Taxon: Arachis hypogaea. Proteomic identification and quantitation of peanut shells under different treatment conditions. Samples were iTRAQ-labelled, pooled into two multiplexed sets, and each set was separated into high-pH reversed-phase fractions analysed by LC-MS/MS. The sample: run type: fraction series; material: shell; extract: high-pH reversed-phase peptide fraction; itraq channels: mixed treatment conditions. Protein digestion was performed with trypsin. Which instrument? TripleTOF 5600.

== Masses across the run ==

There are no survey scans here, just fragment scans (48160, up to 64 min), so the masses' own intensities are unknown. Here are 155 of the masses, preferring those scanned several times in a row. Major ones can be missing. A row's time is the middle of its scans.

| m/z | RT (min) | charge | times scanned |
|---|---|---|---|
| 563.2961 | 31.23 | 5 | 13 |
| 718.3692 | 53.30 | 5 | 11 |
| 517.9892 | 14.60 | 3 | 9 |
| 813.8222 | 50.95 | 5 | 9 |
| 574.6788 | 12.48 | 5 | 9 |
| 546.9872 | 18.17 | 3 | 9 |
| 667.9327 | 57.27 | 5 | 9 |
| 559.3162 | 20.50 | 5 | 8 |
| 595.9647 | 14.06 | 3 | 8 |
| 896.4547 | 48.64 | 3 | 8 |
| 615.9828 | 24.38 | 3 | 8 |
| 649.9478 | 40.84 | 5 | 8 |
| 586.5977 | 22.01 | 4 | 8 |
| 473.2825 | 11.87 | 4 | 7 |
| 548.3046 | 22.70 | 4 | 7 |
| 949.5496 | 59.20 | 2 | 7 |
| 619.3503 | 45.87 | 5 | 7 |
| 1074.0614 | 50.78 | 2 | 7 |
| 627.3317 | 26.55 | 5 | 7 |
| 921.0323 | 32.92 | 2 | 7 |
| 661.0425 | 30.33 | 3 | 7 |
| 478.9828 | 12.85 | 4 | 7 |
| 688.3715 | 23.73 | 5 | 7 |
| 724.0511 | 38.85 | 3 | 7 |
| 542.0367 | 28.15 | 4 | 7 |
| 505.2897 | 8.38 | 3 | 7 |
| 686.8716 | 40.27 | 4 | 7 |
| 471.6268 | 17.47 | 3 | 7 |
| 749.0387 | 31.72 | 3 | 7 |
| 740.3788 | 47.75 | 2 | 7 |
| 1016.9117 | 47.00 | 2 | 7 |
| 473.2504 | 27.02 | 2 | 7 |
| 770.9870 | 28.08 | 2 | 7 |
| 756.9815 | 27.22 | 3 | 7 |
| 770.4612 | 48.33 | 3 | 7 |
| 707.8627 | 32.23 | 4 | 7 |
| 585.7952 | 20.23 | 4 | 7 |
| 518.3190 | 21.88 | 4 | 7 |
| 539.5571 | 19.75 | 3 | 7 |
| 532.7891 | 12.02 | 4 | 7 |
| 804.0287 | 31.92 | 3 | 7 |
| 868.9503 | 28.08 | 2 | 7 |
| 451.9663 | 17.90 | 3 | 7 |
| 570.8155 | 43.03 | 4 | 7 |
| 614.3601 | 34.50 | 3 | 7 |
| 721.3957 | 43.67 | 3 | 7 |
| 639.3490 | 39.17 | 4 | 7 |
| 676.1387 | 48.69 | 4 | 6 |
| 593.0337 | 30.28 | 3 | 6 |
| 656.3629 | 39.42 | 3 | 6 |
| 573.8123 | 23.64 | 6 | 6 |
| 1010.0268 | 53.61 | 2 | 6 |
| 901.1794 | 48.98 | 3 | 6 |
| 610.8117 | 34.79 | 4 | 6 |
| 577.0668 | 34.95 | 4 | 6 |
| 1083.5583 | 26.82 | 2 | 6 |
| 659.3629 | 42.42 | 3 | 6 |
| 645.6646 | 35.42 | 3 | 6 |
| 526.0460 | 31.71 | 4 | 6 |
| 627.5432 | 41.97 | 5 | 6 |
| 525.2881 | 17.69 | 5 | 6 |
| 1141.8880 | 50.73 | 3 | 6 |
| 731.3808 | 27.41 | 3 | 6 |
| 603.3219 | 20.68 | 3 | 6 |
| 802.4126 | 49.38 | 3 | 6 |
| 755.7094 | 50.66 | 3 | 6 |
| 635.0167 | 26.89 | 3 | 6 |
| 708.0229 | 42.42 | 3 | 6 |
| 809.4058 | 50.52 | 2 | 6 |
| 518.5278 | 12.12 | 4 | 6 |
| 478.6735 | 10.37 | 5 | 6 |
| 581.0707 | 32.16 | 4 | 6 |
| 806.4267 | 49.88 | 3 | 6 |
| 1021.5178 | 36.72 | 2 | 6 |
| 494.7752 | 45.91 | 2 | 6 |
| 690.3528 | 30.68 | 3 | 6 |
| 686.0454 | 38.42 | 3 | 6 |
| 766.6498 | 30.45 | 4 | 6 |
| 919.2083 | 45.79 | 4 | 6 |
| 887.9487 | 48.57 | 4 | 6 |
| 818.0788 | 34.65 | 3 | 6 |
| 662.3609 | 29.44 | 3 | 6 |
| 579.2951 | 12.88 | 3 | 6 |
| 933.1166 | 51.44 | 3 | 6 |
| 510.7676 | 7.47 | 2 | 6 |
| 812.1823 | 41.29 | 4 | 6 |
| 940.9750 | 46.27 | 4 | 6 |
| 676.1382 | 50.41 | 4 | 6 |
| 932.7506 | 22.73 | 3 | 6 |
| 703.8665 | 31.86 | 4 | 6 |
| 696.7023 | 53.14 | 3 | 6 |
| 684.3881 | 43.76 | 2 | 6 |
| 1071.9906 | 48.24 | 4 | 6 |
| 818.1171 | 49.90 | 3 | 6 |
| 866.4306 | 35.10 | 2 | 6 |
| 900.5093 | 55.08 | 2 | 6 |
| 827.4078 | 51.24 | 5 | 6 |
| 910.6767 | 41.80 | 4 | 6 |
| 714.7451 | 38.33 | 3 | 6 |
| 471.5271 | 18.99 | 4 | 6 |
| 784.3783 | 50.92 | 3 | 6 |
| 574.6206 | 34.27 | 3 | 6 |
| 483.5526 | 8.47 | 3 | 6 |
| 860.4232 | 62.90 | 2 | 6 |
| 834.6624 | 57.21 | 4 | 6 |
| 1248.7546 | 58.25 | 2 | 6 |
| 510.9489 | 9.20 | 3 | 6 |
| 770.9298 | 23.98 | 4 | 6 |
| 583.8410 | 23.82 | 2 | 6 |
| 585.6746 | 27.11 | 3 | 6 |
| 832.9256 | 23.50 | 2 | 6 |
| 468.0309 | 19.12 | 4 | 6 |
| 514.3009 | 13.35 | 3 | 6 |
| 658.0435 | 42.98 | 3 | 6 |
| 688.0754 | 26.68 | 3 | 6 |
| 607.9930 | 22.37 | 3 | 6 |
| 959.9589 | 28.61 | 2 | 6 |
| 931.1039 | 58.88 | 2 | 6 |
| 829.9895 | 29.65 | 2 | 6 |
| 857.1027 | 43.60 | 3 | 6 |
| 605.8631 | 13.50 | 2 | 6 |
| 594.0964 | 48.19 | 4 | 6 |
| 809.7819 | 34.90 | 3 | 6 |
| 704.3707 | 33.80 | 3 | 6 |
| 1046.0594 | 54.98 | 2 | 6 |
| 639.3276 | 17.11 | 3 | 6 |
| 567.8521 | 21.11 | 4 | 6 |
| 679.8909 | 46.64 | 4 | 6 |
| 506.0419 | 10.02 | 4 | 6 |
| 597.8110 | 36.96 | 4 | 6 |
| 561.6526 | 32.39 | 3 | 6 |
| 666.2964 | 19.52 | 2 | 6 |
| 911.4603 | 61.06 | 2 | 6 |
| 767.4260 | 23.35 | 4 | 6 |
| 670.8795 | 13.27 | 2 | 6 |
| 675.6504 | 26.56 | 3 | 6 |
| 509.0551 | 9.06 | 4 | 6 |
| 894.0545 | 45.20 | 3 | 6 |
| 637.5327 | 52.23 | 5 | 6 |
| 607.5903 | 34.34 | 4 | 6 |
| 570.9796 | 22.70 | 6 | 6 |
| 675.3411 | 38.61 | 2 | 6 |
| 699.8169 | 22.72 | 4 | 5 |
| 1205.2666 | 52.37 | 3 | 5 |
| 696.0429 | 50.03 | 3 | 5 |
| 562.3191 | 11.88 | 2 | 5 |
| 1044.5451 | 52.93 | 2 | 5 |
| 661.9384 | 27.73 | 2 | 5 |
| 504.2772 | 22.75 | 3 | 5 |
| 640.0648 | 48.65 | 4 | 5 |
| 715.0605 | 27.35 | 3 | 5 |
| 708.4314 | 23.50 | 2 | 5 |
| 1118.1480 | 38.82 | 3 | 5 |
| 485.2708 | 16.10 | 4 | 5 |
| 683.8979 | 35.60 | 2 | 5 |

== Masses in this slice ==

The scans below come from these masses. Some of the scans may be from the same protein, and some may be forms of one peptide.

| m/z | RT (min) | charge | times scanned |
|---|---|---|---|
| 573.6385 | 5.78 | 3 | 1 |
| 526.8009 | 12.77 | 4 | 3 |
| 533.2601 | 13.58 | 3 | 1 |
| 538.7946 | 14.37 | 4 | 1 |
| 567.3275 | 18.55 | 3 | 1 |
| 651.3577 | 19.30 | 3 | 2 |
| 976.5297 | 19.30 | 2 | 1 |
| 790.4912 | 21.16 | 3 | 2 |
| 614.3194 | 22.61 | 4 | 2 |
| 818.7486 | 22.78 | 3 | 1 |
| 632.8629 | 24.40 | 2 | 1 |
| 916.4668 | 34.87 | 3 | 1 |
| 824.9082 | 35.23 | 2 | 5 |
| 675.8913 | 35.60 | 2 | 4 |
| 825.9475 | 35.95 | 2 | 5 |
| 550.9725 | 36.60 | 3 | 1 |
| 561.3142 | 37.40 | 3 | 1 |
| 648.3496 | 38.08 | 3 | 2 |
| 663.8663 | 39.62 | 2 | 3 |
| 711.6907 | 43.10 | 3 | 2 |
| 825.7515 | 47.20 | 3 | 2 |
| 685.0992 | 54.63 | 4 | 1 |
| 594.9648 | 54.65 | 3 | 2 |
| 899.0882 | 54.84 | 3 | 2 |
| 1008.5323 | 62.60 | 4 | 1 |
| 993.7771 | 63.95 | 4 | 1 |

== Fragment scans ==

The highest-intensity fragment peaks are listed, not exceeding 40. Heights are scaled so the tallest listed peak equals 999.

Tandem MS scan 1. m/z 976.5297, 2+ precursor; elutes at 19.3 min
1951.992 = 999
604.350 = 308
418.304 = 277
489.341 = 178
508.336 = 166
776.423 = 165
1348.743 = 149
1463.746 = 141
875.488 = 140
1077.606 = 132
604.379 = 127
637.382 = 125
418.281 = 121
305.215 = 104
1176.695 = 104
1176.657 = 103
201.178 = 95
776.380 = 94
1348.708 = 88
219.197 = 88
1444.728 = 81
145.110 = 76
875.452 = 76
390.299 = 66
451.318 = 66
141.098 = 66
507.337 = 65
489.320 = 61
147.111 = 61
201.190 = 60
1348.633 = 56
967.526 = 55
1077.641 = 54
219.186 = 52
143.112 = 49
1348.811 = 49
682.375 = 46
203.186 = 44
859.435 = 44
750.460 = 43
Labelled peaks:
b3+ 604.35
b1+ 418.30
b2+ 489.34
y2+ 508.34
b5+ 776.42
y10+ 1348.74
y11+ 1463.75
b6+ 875.49
y7+ 1077.61
y3+ 637.38
whole tag 305.22
y8+ 1176.70
b11+ 1444.73
a1+ 390.30
y1+ 451.32
p-H2O++ 967.53
y4+ 750.46
Candidate sequences:
1) (itraq8)-IAN(deam)GDVPETIEGK(itraq8), secure

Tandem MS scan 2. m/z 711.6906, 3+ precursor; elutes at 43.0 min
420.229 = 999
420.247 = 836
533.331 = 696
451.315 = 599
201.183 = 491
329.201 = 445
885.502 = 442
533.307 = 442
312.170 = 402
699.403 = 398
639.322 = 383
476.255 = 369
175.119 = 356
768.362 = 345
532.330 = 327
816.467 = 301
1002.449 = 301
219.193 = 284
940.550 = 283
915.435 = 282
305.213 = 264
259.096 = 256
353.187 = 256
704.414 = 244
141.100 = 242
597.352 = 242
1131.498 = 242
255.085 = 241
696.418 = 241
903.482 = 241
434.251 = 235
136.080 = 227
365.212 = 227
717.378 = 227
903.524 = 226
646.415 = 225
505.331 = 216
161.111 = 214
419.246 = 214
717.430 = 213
Labelled peaks:
b1+ 420.25
b2+ 533.33
b6-H2O+ 885.50
y3-NH3+ 312.17
b4-H2O+ 699.40
y5+ 639.32
y4+ 476.26
y1+ 175.12
y6+ 768.36
b5+ 816.47
y8+ 1002.45
y7+ 915.44
whole tag 305.21
y9+ 1131.50
b6+ 903.52
a2+ 505.33
Candidate sequences:
1) (itraq8)-DLPSVSVESFEYFPGR, secure

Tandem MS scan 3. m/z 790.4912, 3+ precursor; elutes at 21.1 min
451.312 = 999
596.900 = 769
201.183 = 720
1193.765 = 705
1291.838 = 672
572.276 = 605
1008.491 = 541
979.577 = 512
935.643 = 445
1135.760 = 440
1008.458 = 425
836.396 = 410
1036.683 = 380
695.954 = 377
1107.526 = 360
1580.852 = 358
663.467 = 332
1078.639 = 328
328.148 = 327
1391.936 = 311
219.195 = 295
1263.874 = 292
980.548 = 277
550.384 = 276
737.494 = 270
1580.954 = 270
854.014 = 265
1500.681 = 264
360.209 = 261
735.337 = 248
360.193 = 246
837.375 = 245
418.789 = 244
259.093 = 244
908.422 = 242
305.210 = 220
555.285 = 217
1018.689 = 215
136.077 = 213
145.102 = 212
Labelled peaks:
y1+ 451.31
b6++ 596.90
b7+ 1291.84
y7+ 979.58
b3+ 935.64
b5+ 1135.76
b4+ 1036.68
b8++ 695.95
y3+ 663.47
y8+ 1078.64
y2+ 550.38
b1+ 737.49
b12++ 854.01
b2++ 418.79
whole tag 305.21
b4-H2O+ 1018.69
Candidate sequences:
1) (itraq8)-K(itraq8)VVTVGVVGGSDLVK(itraq8), secure

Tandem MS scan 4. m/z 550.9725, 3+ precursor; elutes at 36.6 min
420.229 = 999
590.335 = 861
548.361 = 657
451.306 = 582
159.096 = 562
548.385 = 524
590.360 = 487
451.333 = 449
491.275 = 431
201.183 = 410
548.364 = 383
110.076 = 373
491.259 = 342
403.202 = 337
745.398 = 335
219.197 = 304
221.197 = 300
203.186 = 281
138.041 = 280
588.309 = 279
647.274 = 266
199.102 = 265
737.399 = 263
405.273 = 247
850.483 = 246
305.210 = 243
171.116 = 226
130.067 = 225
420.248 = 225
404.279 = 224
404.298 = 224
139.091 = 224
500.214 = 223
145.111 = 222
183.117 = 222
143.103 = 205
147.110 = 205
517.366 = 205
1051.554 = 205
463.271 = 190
Labelled peaks: no assignments
Candidate sequences: unidentified

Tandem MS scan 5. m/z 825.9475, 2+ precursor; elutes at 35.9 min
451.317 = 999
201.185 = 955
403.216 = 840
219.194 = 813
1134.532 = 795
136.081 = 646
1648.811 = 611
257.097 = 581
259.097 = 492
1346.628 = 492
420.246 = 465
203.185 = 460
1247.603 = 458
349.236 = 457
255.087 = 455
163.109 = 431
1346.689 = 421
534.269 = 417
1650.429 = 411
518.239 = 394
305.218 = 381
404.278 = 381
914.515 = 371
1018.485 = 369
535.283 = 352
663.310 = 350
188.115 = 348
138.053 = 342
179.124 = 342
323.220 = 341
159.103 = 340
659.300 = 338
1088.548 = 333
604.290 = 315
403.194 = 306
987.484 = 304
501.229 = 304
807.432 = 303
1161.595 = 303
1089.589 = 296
Labelled peaks:
y9+ 1134.53
y4+ 518.24
b1+ 404.28
y8+ 987.48
Candidate sequences:
1) (itraq8)-VIFQVIENNN(deam)R, outside chance
2) (itraq8)-VIFQVIEN(deam)NNR, outside chance

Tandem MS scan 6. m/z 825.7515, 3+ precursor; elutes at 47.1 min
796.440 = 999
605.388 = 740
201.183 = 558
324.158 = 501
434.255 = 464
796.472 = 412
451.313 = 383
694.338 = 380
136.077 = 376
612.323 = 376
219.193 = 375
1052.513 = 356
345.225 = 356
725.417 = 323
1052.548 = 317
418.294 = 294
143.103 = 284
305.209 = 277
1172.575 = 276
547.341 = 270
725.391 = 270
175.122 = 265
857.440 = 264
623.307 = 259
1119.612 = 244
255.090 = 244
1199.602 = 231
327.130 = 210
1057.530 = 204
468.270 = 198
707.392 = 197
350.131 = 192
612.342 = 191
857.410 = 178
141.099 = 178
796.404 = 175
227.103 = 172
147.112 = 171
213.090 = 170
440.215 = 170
Labelled peaks:
b5+ 796.44
int PPE 324.16
immonium Y 136.08
b3+ 612.32
y3+ 345.23
b4+ 725.42
y10+ 1172.58
y1+ 175.12
int PPELAD 623.31
b8+ 1119.61
y9+ 1057.53
b1+ 468.27
b4-H2O+ 707.39
y7+ 857.41
int LYY 440.22
Candidate sequences:
1) (itraq8)-YGSLAPPELADSLYYADVAR, secure

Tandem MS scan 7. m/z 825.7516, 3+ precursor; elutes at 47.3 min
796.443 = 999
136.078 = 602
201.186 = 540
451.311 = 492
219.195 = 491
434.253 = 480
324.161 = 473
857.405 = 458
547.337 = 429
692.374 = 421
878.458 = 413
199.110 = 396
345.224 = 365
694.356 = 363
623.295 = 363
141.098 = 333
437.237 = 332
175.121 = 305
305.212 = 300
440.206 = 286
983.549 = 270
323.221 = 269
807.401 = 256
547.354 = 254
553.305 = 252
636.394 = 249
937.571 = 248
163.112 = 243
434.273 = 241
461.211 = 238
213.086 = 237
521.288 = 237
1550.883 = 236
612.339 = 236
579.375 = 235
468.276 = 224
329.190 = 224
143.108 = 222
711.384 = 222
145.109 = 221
Same precursor as scan 6 and at about the same time. Shared peaks include that scan's b1+, b5+, y1+, y3+ and y7+.
Labelled peaks:
b5+ 796.44
immonium Y 136.08
y7+ 857.41
y3+ 345.22
y6+ 694.36
int PPEL 437.24
y1+ 175.12
whole tag 305.21
b3+ 612.34
b1+ 468.28
Candidate sequences:
1) (itraq8)-YGSLAPPELADSLYYADVAR, probable

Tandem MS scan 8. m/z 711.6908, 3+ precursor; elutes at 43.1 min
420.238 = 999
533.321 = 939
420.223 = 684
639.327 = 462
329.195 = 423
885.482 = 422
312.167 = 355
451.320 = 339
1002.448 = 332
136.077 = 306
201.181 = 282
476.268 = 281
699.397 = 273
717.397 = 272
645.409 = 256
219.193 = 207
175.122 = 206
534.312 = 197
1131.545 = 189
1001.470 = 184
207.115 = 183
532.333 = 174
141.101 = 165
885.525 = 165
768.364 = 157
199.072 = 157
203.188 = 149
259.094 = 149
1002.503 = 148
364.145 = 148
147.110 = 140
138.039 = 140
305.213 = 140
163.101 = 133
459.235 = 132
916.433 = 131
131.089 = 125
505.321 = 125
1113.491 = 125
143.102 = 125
Same precursor as scan 2 and at about the same time. Shared peaks include scan 2's b1+, b2+, y1+, y5+ and y6+.
Labelled peaks:
b1+ 420.24
b2+ 533.32
y5+ 639.33
y3+ 329.20
b6-H2O+ 885.48
y3-NH3+ 312.17
immonium Y 136.08
y4+ 476.27
b4-H2O+ 699.40
b4+ 717.40
y1+ 175.12
y6+ 768.36
whole tag 305.21
y4-NH3+ 459.24
a2+ 505.32
y9-H2O+ 1113.49
Candidate sequences:
1) (itraq8)-DLPSVSVESFEYFPGR, secure

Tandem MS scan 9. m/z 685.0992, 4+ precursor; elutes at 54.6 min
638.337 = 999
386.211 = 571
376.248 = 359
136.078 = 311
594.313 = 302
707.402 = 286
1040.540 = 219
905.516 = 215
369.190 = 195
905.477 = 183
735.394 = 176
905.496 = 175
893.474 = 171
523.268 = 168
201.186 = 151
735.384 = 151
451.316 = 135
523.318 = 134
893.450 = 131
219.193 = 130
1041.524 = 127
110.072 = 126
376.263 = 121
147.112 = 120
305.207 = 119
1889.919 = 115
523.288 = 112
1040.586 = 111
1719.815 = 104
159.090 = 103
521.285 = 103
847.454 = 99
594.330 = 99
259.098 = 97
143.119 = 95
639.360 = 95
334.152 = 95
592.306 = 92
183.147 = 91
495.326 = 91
Labelled peaks:
b3+ 638.34
y4+ 386.21
b1+ 376.25
immonium Y 136.08
y6+ 594.31
y7+ 707.40
y9+ 1040.54
y4-NH3+ 369.19
b4+ 735.39
b6+ 905.50
y8+ 893.47
y5+ 523.27
b2+ 523.32
y19-H2O++ 1041.52
immonium H 110.07
y17+ 1889.92
y15+ 1719.82
immonium W 159.09
int FW 334.15
a2+ 495.33
Candidate sequences:
1) (itraq8)-AFDPLGISDYNSIFWIAHPGGR, secure

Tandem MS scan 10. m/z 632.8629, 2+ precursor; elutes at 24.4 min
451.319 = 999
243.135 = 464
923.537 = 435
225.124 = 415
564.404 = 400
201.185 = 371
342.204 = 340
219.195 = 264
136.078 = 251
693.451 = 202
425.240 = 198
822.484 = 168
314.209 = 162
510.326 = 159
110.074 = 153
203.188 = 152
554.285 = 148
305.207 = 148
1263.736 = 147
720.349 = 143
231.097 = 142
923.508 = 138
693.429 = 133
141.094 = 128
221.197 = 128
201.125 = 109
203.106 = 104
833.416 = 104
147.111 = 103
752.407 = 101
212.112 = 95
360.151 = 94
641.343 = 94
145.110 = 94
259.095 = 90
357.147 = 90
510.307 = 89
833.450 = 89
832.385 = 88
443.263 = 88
Labelled peaks:
y1+ 451.32
b2+ 243.14
y5+ 923.54
b2-H2O+ 225.12
y2+ 564.40
b3+ 342.20
y3+ 693.45
b4-H2O+ 425.24
y4+ 822.48
a3+ 314.21
b5-H2O+ 554.29
int TE 231.10
int VT 201.13
int EE 259.10
Candidate sequences:
1) (ac)-SLVTEELK(itraq8), probable

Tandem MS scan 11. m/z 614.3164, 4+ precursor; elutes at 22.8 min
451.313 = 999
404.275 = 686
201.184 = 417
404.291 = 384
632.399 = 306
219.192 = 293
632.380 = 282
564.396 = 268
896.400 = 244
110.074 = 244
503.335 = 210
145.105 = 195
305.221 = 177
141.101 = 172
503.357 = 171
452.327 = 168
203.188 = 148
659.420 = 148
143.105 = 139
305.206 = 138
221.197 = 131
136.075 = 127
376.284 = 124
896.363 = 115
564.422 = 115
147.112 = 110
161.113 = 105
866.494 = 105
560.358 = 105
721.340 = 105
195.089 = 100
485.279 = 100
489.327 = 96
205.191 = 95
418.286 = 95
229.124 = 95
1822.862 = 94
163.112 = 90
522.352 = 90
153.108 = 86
Labelled peaks:
y1+ 451.31
b1+ 404.28
b3+ 632.40
y2+ 564.40
b14++ 896.40
immonium H 110.07
b2+ 503.36
a1+ 376.28
b5+ 866.49
y14+ 1822.86
Candidate sequences:
1) (itraq8)-VVEFSEEN(deam)GHGGEDVLK(itraq8), uncertain

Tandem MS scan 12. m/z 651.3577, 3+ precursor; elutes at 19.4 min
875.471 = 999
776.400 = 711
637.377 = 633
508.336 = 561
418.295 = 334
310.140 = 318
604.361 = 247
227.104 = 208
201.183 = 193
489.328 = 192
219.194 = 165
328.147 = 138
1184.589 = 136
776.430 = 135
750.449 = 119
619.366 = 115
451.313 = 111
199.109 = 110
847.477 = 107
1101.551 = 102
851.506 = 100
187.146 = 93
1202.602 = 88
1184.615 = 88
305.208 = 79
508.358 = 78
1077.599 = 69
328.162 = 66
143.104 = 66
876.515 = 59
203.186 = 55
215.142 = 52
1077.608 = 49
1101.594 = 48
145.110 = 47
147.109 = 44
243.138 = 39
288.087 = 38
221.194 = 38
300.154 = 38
Same neutral mass as scan 1, in a different charge state and at about the same time. The peaks in common include that scan's b2+, b3+, b6+, y1+, y2+, y3+, y4+ and y7+.
Labelled peaks:
b6+ 875.47
b5+ 776.40
y3+ 637.38
y2+ 508.34
b1+ 418.30
int PET-H2O 310.14
b3+ 604.36
b2+ 489.33
int PET 328.15
y4+ 750.45
y3-H2O+ 619.37
y1+ 451.31
a6+ 847.48
b8+ 1101.55
y5+ 851.51
b9+ 1202.60
b9-H2O+ 1184.62
whole tag 305.21
y7+ 1077.61
int IEG 300.15
Candidate sequences:
1) (itraq8)-IAN(deam)GDVPETIEGK(itraq8), secure

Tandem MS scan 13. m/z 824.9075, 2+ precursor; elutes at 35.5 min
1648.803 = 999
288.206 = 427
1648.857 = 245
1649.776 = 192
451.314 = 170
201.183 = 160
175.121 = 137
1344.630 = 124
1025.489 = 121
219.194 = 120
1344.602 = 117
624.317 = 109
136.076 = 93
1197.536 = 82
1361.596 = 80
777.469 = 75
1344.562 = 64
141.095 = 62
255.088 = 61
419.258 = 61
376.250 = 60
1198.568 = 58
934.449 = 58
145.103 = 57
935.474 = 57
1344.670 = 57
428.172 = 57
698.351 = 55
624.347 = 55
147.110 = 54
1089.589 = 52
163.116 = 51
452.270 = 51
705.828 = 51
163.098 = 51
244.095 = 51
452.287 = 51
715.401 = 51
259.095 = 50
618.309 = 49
Labelled peaks:
p+ 1648.80
y2+ 288.21
y1+ 175.12
y9+ 1025.49
b3+ 624.32
immonium Y 136.08
y11+ 1197.54
b10+ 1361.60
b5+ 934.45
int PGTGD 428.17
y7-NH3+ 698.35
b1+ 452.29
y6+ 618.31
Candidate sequences:
1) (itraq8)-FGDYFPGTGDLR, secure

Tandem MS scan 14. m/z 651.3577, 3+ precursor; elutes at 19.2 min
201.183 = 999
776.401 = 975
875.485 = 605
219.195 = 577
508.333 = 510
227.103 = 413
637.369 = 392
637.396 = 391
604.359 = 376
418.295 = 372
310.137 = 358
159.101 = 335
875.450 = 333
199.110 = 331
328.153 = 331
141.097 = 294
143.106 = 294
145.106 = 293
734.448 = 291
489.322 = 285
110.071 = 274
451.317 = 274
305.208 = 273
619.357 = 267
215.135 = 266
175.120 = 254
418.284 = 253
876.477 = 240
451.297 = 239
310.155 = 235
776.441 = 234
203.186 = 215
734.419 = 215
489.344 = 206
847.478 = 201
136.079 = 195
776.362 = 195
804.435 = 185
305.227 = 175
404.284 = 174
Same precursor as scan 12 and at about the same time. Shared peaks include scan 12's b1+, b3+, b5+, b6+, y1+ and y2+.
Labelled peaks:
b5+ 776.40
b6+ 875.49
y2+ 508.33
b3+ 604.36
b1+ 418.30
y1+ 451.32
a6+ 847.48
Candidate sequences:
1) (itraq8)-IAN(deam)GDVPETIEGK(itraq8), secure

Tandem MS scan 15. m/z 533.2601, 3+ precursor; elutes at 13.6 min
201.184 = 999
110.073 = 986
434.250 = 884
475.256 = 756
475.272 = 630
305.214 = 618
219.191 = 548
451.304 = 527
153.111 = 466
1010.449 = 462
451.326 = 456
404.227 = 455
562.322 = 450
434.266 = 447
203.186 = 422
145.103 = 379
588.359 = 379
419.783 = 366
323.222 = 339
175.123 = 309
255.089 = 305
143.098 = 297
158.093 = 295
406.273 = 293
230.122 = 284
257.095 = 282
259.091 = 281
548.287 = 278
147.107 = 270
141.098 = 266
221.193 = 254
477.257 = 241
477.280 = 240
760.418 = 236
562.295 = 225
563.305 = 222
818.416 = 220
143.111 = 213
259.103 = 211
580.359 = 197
Labelled peaks:
b1+ 434.25
y5+ 475.26
whole tag 305.21
b7+ 1010.45
y4+ 404.23
b3+ 562.32
y6+ 588.36
y1+ 175.12
y1-NH3+ 158.09
y8+ 818.42
Candidate sequences:
1) (itraq8)-EAGMSDDIASAAR, secure

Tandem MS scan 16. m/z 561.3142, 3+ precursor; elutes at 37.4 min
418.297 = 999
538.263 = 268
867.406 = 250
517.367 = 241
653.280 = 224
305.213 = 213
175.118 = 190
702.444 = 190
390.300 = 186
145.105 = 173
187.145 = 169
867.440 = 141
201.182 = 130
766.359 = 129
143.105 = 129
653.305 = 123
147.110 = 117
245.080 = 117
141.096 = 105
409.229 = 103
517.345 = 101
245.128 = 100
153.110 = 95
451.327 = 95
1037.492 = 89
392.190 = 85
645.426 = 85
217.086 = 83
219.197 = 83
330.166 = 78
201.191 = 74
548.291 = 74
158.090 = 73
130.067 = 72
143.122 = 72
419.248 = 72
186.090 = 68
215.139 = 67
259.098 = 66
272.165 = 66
Labelled peaks:
b1+ 418.30
y4+ 538.26
y7+ 867.41
b2+ 517.37
y5+ 653.28
whole tag 305.21
y1+ 175.12
b4+ 702.44
a1+ 390.30
int LT-CO 187.15
y6+ 766.36
y2-NH3+ 245.13
y3-NH3+ 392.19
b3+ 645.43
int TID 330.17
y1-NH3+ 158.09
int LT 215.14
Candidate sequences:
1) (itraq8)-IVQGLTIDEFSR, secure

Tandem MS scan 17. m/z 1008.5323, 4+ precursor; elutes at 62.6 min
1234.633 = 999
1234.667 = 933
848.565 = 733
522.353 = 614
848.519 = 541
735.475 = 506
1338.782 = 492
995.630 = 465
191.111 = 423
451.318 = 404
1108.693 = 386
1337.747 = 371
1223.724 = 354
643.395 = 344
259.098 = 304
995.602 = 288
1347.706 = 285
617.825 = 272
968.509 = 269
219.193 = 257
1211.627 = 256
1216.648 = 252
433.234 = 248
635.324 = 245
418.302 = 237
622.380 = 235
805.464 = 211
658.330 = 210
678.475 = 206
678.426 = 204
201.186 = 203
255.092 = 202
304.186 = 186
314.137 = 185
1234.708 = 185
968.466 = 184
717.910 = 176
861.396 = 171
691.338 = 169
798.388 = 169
Labelled peaks:
y9+ 1234.67
b5+ 848.57
y2+ 522.35
b4+ 735.48
b6+ 995.63
y1+ 451.32
b7+ 1108.69
b8+ 1223.72
y9++ 617.83
y9-H2O+ 1216.65
b1+ 418.30
b3+ 622.38
int PTD 314.14
Candidate sequences:
1) (itraq8)-IFGLLFLDNPIGSGFSVAATTQEIPTDQN(deam)GVAK(itraq8) picked at isotope +1, uncertain
2) (itraq8)-IFGLLFLDNPIGSGFSVAATTQEIPTDQDGVAK(itraq8) picked at isotope +1, outside chance

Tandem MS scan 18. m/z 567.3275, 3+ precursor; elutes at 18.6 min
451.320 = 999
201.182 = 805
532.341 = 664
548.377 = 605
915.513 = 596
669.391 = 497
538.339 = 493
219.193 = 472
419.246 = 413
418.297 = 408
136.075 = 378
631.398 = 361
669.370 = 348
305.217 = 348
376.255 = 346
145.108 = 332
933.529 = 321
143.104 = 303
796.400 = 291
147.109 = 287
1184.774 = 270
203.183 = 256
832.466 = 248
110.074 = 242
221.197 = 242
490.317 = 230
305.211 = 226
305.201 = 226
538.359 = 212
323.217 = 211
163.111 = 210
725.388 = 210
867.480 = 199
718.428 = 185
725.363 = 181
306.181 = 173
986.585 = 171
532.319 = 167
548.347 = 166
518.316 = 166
Labelled peaks: no assignments
Candidate sequences: no reliable match

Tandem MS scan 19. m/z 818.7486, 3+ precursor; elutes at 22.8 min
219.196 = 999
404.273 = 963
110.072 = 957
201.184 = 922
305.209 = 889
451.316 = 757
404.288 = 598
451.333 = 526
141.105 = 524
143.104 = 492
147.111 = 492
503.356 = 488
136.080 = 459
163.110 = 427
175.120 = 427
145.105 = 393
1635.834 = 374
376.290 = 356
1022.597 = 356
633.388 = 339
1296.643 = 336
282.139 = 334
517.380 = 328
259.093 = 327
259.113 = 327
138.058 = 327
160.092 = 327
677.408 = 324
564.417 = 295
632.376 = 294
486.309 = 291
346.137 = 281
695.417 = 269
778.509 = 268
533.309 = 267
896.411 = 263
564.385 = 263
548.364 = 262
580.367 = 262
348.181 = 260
Labelled peaks:
immonium H 110.07
b1+ 404.29
b2+ 503.36
a1+ 376.29
b9+ 1296.64
y2+ 564.42
y4+ 778.51
b14++ 896.41
Candidate sequences:
1) (itraq8)-VVEFSEEN(deam)GHGGEDVLK(itraq8), uncertain

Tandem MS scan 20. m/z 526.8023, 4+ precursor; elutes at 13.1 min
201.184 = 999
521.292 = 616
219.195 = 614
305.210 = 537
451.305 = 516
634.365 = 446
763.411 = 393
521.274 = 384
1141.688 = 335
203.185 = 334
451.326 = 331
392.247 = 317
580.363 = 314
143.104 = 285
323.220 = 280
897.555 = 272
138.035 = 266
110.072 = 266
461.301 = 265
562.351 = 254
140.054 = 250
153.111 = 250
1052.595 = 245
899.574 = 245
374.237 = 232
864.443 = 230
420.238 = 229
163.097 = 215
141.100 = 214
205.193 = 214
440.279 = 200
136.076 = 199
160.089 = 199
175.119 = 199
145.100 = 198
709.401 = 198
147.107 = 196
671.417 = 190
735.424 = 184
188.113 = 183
Labelled peaks:
b2+ 521.29
b3+ 634.37
b4+ 763.41
y4+ 1141.69
y1+ 451.33
b1+ 392.25
y2+ 580.36
y2-H2O+ 562.35
y3+ 709.40
y6++ 671.42
a4+ 735.42
Candidate sequences:
1) (itraq8)-SELETVK(itraq8)EEK(itraq8), secure

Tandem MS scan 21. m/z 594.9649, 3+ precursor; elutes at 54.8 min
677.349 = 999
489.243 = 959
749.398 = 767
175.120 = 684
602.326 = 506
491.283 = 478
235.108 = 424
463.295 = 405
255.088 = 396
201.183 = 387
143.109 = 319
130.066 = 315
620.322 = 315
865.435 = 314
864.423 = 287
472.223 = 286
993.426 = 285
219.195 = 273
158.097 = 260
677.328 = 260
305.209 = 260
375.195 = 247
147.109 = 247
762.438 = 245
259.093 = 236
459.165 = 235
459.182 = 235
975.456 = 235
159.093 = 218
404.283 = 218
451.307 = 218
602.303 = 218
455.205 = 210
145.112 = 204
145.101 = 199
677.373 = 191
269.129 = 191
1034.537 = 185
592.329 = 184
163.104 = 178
Labelled peaks:
b3+ 677.35
y4+ 489.24
y6+ 749.40
y1+ 175.12
y5+ 602.33
b1+ 491.28
a1+ 463.30
b2+ 620.32
y7+ 864.42
y4-NH3+ 472.22
y3+ 375.20
y8-H2O+ 975.46
immonium W 159.09
a2+ 592.33
Candidate sequences:
1) (itraq8)-WEGIEDFLNAER, secure

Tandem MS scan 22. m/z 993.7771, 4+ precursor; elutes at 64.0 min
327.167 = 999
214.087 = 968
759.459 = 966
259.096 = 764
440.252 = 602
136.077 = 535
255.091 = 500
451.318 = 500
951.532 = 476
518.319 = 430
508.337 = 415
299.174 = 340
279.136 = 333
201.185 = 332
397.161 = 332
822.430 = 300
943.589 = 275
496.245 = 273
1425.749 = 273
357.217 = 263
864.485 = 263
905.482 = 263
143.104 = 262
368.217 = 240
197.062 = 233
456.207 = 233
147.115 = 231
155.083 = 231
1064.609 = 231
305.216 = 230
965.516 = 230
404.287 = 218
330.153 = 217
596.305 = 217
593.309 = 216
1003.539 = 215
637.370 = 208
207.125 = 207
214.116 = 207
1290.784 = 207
Labelled peaks:
b5+ 759.46
immonium Y 136.08
b2+ 518.32
b7+ 943.59
y12+ 1425.75
whole tag 305.22
b1+ 404.29
Candidate sequences:
1) (itraq8)-VNLAGLAIGDGLTDPVTQVVTHAVN(deam)AYYIGLINER, outside chance
2) (itraq8)-VNLAGLAIGDGLTDPVTQVVTHAVNAYYIGLIN(deam)ER, outside chance

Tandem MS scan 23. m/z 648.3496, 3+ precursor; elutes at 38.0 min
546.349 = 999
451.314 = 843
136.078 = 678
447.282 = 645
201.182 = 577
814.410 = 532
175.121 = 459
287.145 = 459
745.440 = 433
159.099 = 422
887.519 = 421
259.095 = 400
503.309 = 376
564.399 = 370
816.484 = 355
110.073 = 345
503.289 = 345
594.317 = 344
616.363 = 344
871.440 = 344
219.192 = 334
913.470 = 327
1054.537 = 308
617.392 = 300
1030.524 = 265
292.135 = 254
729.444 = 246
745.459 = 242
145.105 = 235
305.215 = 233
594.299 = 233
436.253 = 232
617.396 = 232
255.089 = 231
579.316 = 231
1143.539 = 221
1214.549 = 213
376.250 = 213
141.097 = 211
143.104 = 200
Labelled peaks:
immonium Y 136.08
b5+ 814.41
y1+ 175.12
y5+ 503.29
b3+ 594.32
b6+ 913.47
b1+ 436.25
b8+ 1143.54
b9+ 1214.55
Candidate sequences:
1) (itraq8)-MSAYGVDDALLASAVR, probable

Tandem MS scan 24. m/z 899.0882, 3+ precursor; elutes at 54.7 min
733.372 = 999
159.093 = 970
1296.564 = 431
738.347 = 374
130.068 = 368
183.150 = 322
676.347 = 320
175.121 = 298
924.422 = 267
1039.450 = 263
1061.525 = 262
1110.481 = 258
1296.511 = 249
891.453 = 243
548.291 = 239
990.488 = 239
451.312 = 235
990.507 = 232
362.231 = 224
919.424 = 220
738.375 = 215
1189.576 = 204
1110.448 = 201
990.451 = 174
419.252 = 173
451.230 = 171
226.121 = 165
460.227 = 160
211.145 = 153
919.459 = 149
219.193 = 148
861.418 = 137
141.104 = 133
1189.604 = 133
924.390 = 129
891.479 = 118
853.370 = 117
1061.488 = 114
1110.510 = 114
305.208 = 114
Labelled peaks:
b5+ 733.37
immonium W 159.09
y10+ 1296.56
y5+ 738.35
b4+ 676.35
y1+ 175.12
y7+ 924.42
y8+ 1039.45
b8+ 1061.53
y9+ 1110.48
a6+ 891.45
b3+ 548.29
b7+ 990.49
b1+ 362.23
b2+ 419.25
y3+ 451.23
y3++ 226.12
b6+ 919.46
b9+ 1189.60
y6+ 853.37
Candidate sequences:
1) (itraq8)-GGEQGWAAQPIWADADTWFER, secure

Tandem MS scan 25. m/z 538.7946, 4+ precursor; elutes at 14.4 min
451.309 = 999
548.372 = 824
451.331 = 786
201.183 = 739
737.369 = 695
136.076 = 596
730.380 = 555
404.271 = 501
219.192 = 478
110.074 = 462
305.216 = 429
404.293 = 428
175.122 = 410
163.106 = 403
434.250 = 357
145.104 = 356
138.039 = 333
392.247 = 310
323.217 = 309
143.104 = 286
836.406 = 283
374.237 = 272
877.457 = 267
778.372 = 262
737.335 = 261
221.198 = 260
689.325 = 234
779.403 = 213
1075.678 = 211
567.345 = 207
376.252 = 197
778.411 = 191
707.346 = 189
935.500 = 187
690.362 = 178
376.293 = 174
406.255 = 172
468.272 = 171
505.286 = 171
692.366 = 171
Labelled peaks:
y1+ 451.31
y2+ 548.37
b1+ 434.25
b6+ 877.46
b5+ 778.37
b4-H2O+ 689.33
b4+ 707.35
a1+ 406.26
b2+ 505.29
Candidate sequences:
1) (itraq8)-EADSAVSQQEAALPK(itraq8), probable

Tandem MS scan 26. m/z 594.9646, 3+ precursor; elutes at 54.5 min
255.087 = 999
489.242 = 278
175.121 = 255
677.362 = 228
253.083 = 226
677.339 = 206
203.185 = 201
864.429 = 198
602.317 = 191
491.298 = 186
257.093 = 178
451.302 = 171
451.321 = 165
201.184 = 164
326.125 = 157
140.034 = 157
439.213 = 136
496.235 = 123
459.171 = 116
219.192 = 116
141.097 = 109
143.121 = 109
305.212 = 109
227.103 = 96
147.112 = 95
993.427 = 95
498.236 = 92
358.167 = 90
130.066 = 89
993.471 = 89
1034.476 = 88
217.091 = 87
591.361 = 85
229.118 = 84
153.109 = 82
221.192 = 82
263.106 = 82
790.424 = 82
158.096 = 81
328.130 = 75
The same precursor as scan 21 and at about the same time. Recurring here: that scan's b3+, y1+, y4+ and y7+.
Labelled peaks:
y4+ 489.24
y1+ 175.12
b3+ 677.36
y7+ 864.43
b1+ 491.30
int IED 358.17
y8+ 993.47
y1-NH3+ 158.10
Candidate sequences:
1) (itraq8)-WEGIEDFLNAER, secure

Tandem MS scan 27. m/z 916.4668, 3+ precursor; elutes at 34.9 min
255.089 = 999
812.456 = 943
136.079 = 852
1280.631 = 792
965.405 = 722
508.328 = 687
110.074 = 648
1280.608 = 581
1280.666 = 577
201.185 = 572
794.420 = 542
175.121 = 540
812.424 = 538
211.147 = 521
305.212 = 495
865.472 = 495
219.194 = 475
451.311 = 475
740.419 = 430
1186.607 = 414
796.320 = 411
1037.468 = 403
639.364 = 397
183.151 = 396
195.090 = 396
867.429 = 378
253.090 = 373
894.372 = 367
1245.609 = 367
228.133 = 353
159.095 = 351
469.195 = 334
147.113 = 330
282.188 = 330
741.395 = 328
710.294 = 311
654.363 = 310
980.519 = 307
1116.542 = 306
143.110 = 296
Labelled peaks:
b10+ 1280.63
y2+ 508.33
b5-H2O+ 794.42
b5+ 812.42
whole tag 305.21
y1+ 451.31
y4+ 740.42
y8+ 1186.61
y3+ 639.36
int PAGNE 469.20
b4+ 741.40
b3+ 654.36
b7+ 980.52
Candidate sequences:
1) (itraq8)-TTFSAPAGNEPLALDMSTMGK(itraq8), probable

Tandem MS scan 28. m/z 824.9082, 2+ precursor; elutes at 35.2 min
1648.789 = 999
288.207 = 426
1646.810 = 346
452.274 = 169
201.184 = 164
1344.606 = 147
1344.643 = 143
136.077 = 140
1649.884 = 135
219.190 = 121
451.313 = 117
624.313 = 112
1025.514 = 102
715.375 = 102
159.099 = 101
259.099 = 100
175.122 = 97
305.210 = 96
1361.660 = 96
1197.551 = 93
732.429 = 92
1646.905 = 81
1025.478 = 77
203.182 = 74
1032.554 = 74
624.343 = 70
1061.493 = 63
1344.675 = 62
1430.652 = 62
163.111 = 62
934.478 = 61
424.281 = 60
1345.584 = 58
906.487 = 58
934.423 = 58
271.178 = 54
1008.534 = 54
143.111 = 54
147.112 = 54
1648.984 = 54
The same precursor as scan 13 and at about the same time. The peaks in common include scan 13's y1+, y2+ and y11+.
Labelled peaks:
y2+ 288.21
b1+ 452.27
immonium Y 136.08
y9+ 1025.51
y7+ 715.38
y1+ 175.12
b10+ 1361.66
y11+ 1197.55
b3+ 624.34
b5+ 934.48
a1+ 424.28
y2-NH3+ 271.18
Candidate sequences:
1) (itraq8)-FGDYFPGTGDLR, probable

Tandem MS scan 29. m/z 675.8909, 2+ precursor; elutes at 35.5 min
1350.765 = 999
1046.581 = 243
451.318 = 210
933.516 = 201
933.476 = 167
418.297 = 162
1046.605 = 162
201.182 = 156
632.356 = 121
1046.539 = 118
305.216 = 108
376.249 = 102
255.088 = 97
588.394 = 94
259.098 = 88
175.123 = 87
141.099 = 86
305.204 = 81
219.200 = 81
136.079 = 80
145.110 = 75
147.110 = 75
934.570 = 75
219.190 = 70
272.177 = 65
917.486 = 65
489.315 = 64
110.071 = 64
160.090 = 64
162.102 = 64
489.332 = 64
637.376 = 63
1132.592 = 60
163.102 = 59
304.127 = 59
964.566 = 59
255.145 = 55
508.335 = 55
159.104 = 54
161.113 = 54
Labelled peaks:
y9+ 933.52
b1+ 418.30
y6+ 632.36
whole tag 305.22
b3+ 588.39
y2+ 272.18
b2+ 489.33
y2-NH3+ 255.15
Candidate sequences:
1) (itraq8)-IAVMVGGFPR, secure

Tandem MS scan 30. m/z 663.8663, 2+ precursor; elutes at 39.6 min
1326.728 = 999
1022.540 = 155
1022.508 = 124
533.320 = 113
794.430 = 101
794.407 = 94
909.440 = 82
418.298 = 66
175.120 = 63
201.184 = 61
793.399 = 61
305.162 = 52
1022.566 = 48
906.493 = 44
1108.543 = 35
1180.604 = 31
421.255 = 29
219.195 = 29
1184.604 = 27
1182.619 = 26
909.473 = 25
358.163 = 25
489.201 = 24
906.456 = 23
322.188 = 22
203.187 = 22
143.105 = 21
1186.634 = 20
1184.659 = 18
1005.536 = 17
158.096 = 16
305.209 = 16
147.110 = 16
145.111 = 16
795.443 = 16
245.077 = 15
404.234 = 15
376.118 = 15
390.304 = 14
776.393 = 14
Labelled peaks:
b2+ 533.32
y6+ 794.43
y7+ 909.44
b1+ 418.30
y1+ 175.12
b4+ 793.40
y2-NH3+ 305.16
b5+ 906.49
y3+ 421.26
int DEMI 489.20
y2+ 322.19
y3-NH3+ 404.23
int DEM 376.12
a1+ 390.30
Candidate sequences:
1) (itraq8)-LDEMIVFR, secure

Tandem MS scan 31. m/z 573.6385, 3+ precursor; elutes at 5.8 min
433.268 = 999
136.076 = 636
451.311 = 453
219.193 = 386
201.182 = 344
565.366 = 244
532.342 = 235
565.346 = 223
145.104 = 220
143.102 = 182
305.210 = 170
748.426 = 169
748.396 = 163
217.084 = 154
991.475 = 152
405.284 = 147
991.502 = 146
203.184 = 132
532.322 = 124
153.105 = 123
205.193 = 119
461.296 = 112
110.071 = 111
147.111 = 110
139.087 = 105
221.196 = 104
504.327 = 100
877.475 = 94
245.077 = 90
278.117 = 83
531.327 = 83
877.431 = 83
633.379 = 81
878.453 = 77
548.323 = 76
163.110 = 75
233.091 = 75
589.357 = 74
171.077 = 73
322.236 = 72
Labelled peaks:
b1+ 433.27
immonium Y 136.08
y1+ 451.31
y2+ 565.37
b2+ 532.34
b4+ 748.43
int TD 217.08
a1+ 405.28
b6+ 991.50
int DE 245.08
b3+ 633.38
Candidate sequences:
1) (itraq8)-QVTDENYNK(itraq8), secure

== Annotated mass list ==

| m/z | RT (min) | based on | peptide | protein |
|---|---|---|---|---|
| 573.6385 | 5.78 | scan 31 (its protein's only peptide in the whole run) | (itraq8)-QVTDENYNK(itraq8) | Malic enzyme (A0A445DXU4) (rests on one peptide) |
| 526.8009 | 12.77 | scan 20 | (itraq8)-SELETVK(itraq8)EEK(itraq8) | WEB family protein (A0A445A763) |
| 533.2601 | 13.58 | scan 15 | (itraq8)-EAGMSDDIASAAR | 6-phosphogluconate dehydrogenase, decarboxylating (A0A445DIG0) |
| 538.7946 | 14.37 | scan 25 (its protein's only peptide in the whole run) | (itraq8)-EADSAVSQQEAALPK(itraq8) | UBX domain-containing protein (A0A445ALV1) (rests on one peptide) |
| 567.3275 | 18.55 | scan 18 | unassigned | - |
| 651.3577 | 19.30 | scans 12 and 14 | (itraq8)-IAN(deam)GDVPETIEGK(itraq8) | Clp R domain-containing protein (A0A445C1V2) |
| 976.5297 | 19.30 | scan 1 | (itraq8)-IAN(deam)GDVPETIEGK(itraq8) | Clp R domain-containing protein (A0A445C1V2) |
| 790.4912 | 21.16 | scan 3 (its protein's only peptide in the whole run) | (itraq8)-K(itraq8)VVTVGVVGGSDLVK(itraq8) | Phosphomannomutase (A0A1N7TA48) (rests on one peptide) |
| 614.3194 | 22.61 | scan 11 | (itraq8)-VVEFSEEN(deam)GHGGEDVLK(itraq8) (uncertain) | WEB family protein (A0A445A763), if the peptide is right |
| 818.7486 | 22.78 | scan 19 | (itraq8)-VVEFSEEN(deam)GHGGEDVLK(itraq8) (uncertain) | WEB family protein (A0A445A763), if the peptide is right |
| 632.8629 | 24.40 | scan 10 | (ac)-SLVTEELK(itraq8) | Clp R domain-containing protein (A0A445C1V2) |
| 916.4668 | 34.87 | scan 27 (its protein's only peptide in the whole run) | (itraq8)-TTFSAPAGNEPLALDMSTMGK(itraq8) | Beta-galactosidase (A0A445A266) (rests on one peptide) |
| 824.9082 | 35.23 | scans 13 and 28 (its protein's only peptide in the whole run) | (itraq8)-FGDYFPGTGDLR | Histone deacetylase (A0A445APC9) (rests on one peptide) |
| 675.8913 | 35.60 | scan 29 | (itraq8)-IAVMVGGFPR | malate dehydrogenase (A0A444XPX7) |
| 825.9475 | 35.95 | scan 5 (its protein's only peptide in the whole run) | (itraq8)-VIFQVIENNN(deam)R (only a guess) | Bet v I/Major latex protein domain-containing protein (A0A444XZU9), if the peptide is right (rests on one peptide) |
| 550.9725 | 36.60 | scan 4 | unassigned | - |
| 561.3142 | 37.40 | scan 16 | (itraq8)-IVQGLTIDEFSR | a variant or close relative of malate dehydrogenase (A0A444XPX7) |
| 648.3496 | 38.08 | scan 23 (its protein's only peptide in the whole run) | (itraq8)-MSAYGVDDALLASAVR | RRM domain-containing protein (A0A445BU71) (rests on one peptide) |
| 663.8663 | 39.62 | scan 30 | (itraq8)-LDEMIVFR | Clp R domain-containing protein (A0A445C1V2) |
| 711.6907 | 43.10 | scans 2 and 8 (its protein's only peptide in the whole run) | (itraq8)-DLPSVSVESFEYFPGR | P-type ATPase A domain-containing protein (A0A445AQS6) (rests on one peptide) |
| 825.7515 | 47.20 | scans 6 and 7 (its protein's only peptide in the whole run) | (itraq8)-YGSLAPPELADSLYYADVAR | Uncharacterized protein (A0A444XBF3) (rests on one peptide) |
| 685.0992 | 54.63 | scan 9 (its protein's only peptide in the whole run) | (itraq8)-AFDPLGISDYNSIFWIAHPGGR | Stilbene synthase 3 (P51069) (rests on one peptide) |
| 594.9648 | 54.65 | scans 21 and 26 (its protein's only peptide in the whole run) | (itraq8)-WEGIEDFLNAER | Carboxypeptidase (A0A444ZEZ9) (rests on one peptide) |
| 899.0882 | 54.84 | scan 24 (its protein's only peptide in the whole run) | (itraq8)-GGEQGWAAQPIWADADTWFER | RRM domain-containing protein (A0A445CUG1) (rests on one peptide) |
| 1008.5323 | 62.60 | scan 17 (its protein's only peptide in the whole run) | (itraq8)-IFGLLFLDNPIGSGFSVAATTQEIPTDQN(deam)GVAK(itraq8) picked at isotope +1 (uncertain) | Carboxypeptidase (A0A444ZEZ9), if the peptide is right (rests on one peptide) |
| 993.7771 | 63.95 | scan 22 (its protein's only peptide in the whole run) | (itraq8)-VNLAGLAIGDGLTDPVTQVVTHAVN(deam)AYYIGLINER (only a guess) | Carboxypeptidase (A0A444ZEZ9), if the peptide is right (rests on one peptide) |

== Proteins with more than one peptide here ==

- Scans 1, 10, 12, 14 and 30: 3 peptides of Clp R domain-containing protein (Ahy_A08g041178, A0A445C1V2). These scans cover residues 352-364, 823-830 and 841-848 of its 958 residues.
- Scans 16 and 29: 2 peptides of malate dehydrogenase (Ahy_B09g097821, A0A444XPX7) or of its close relatives.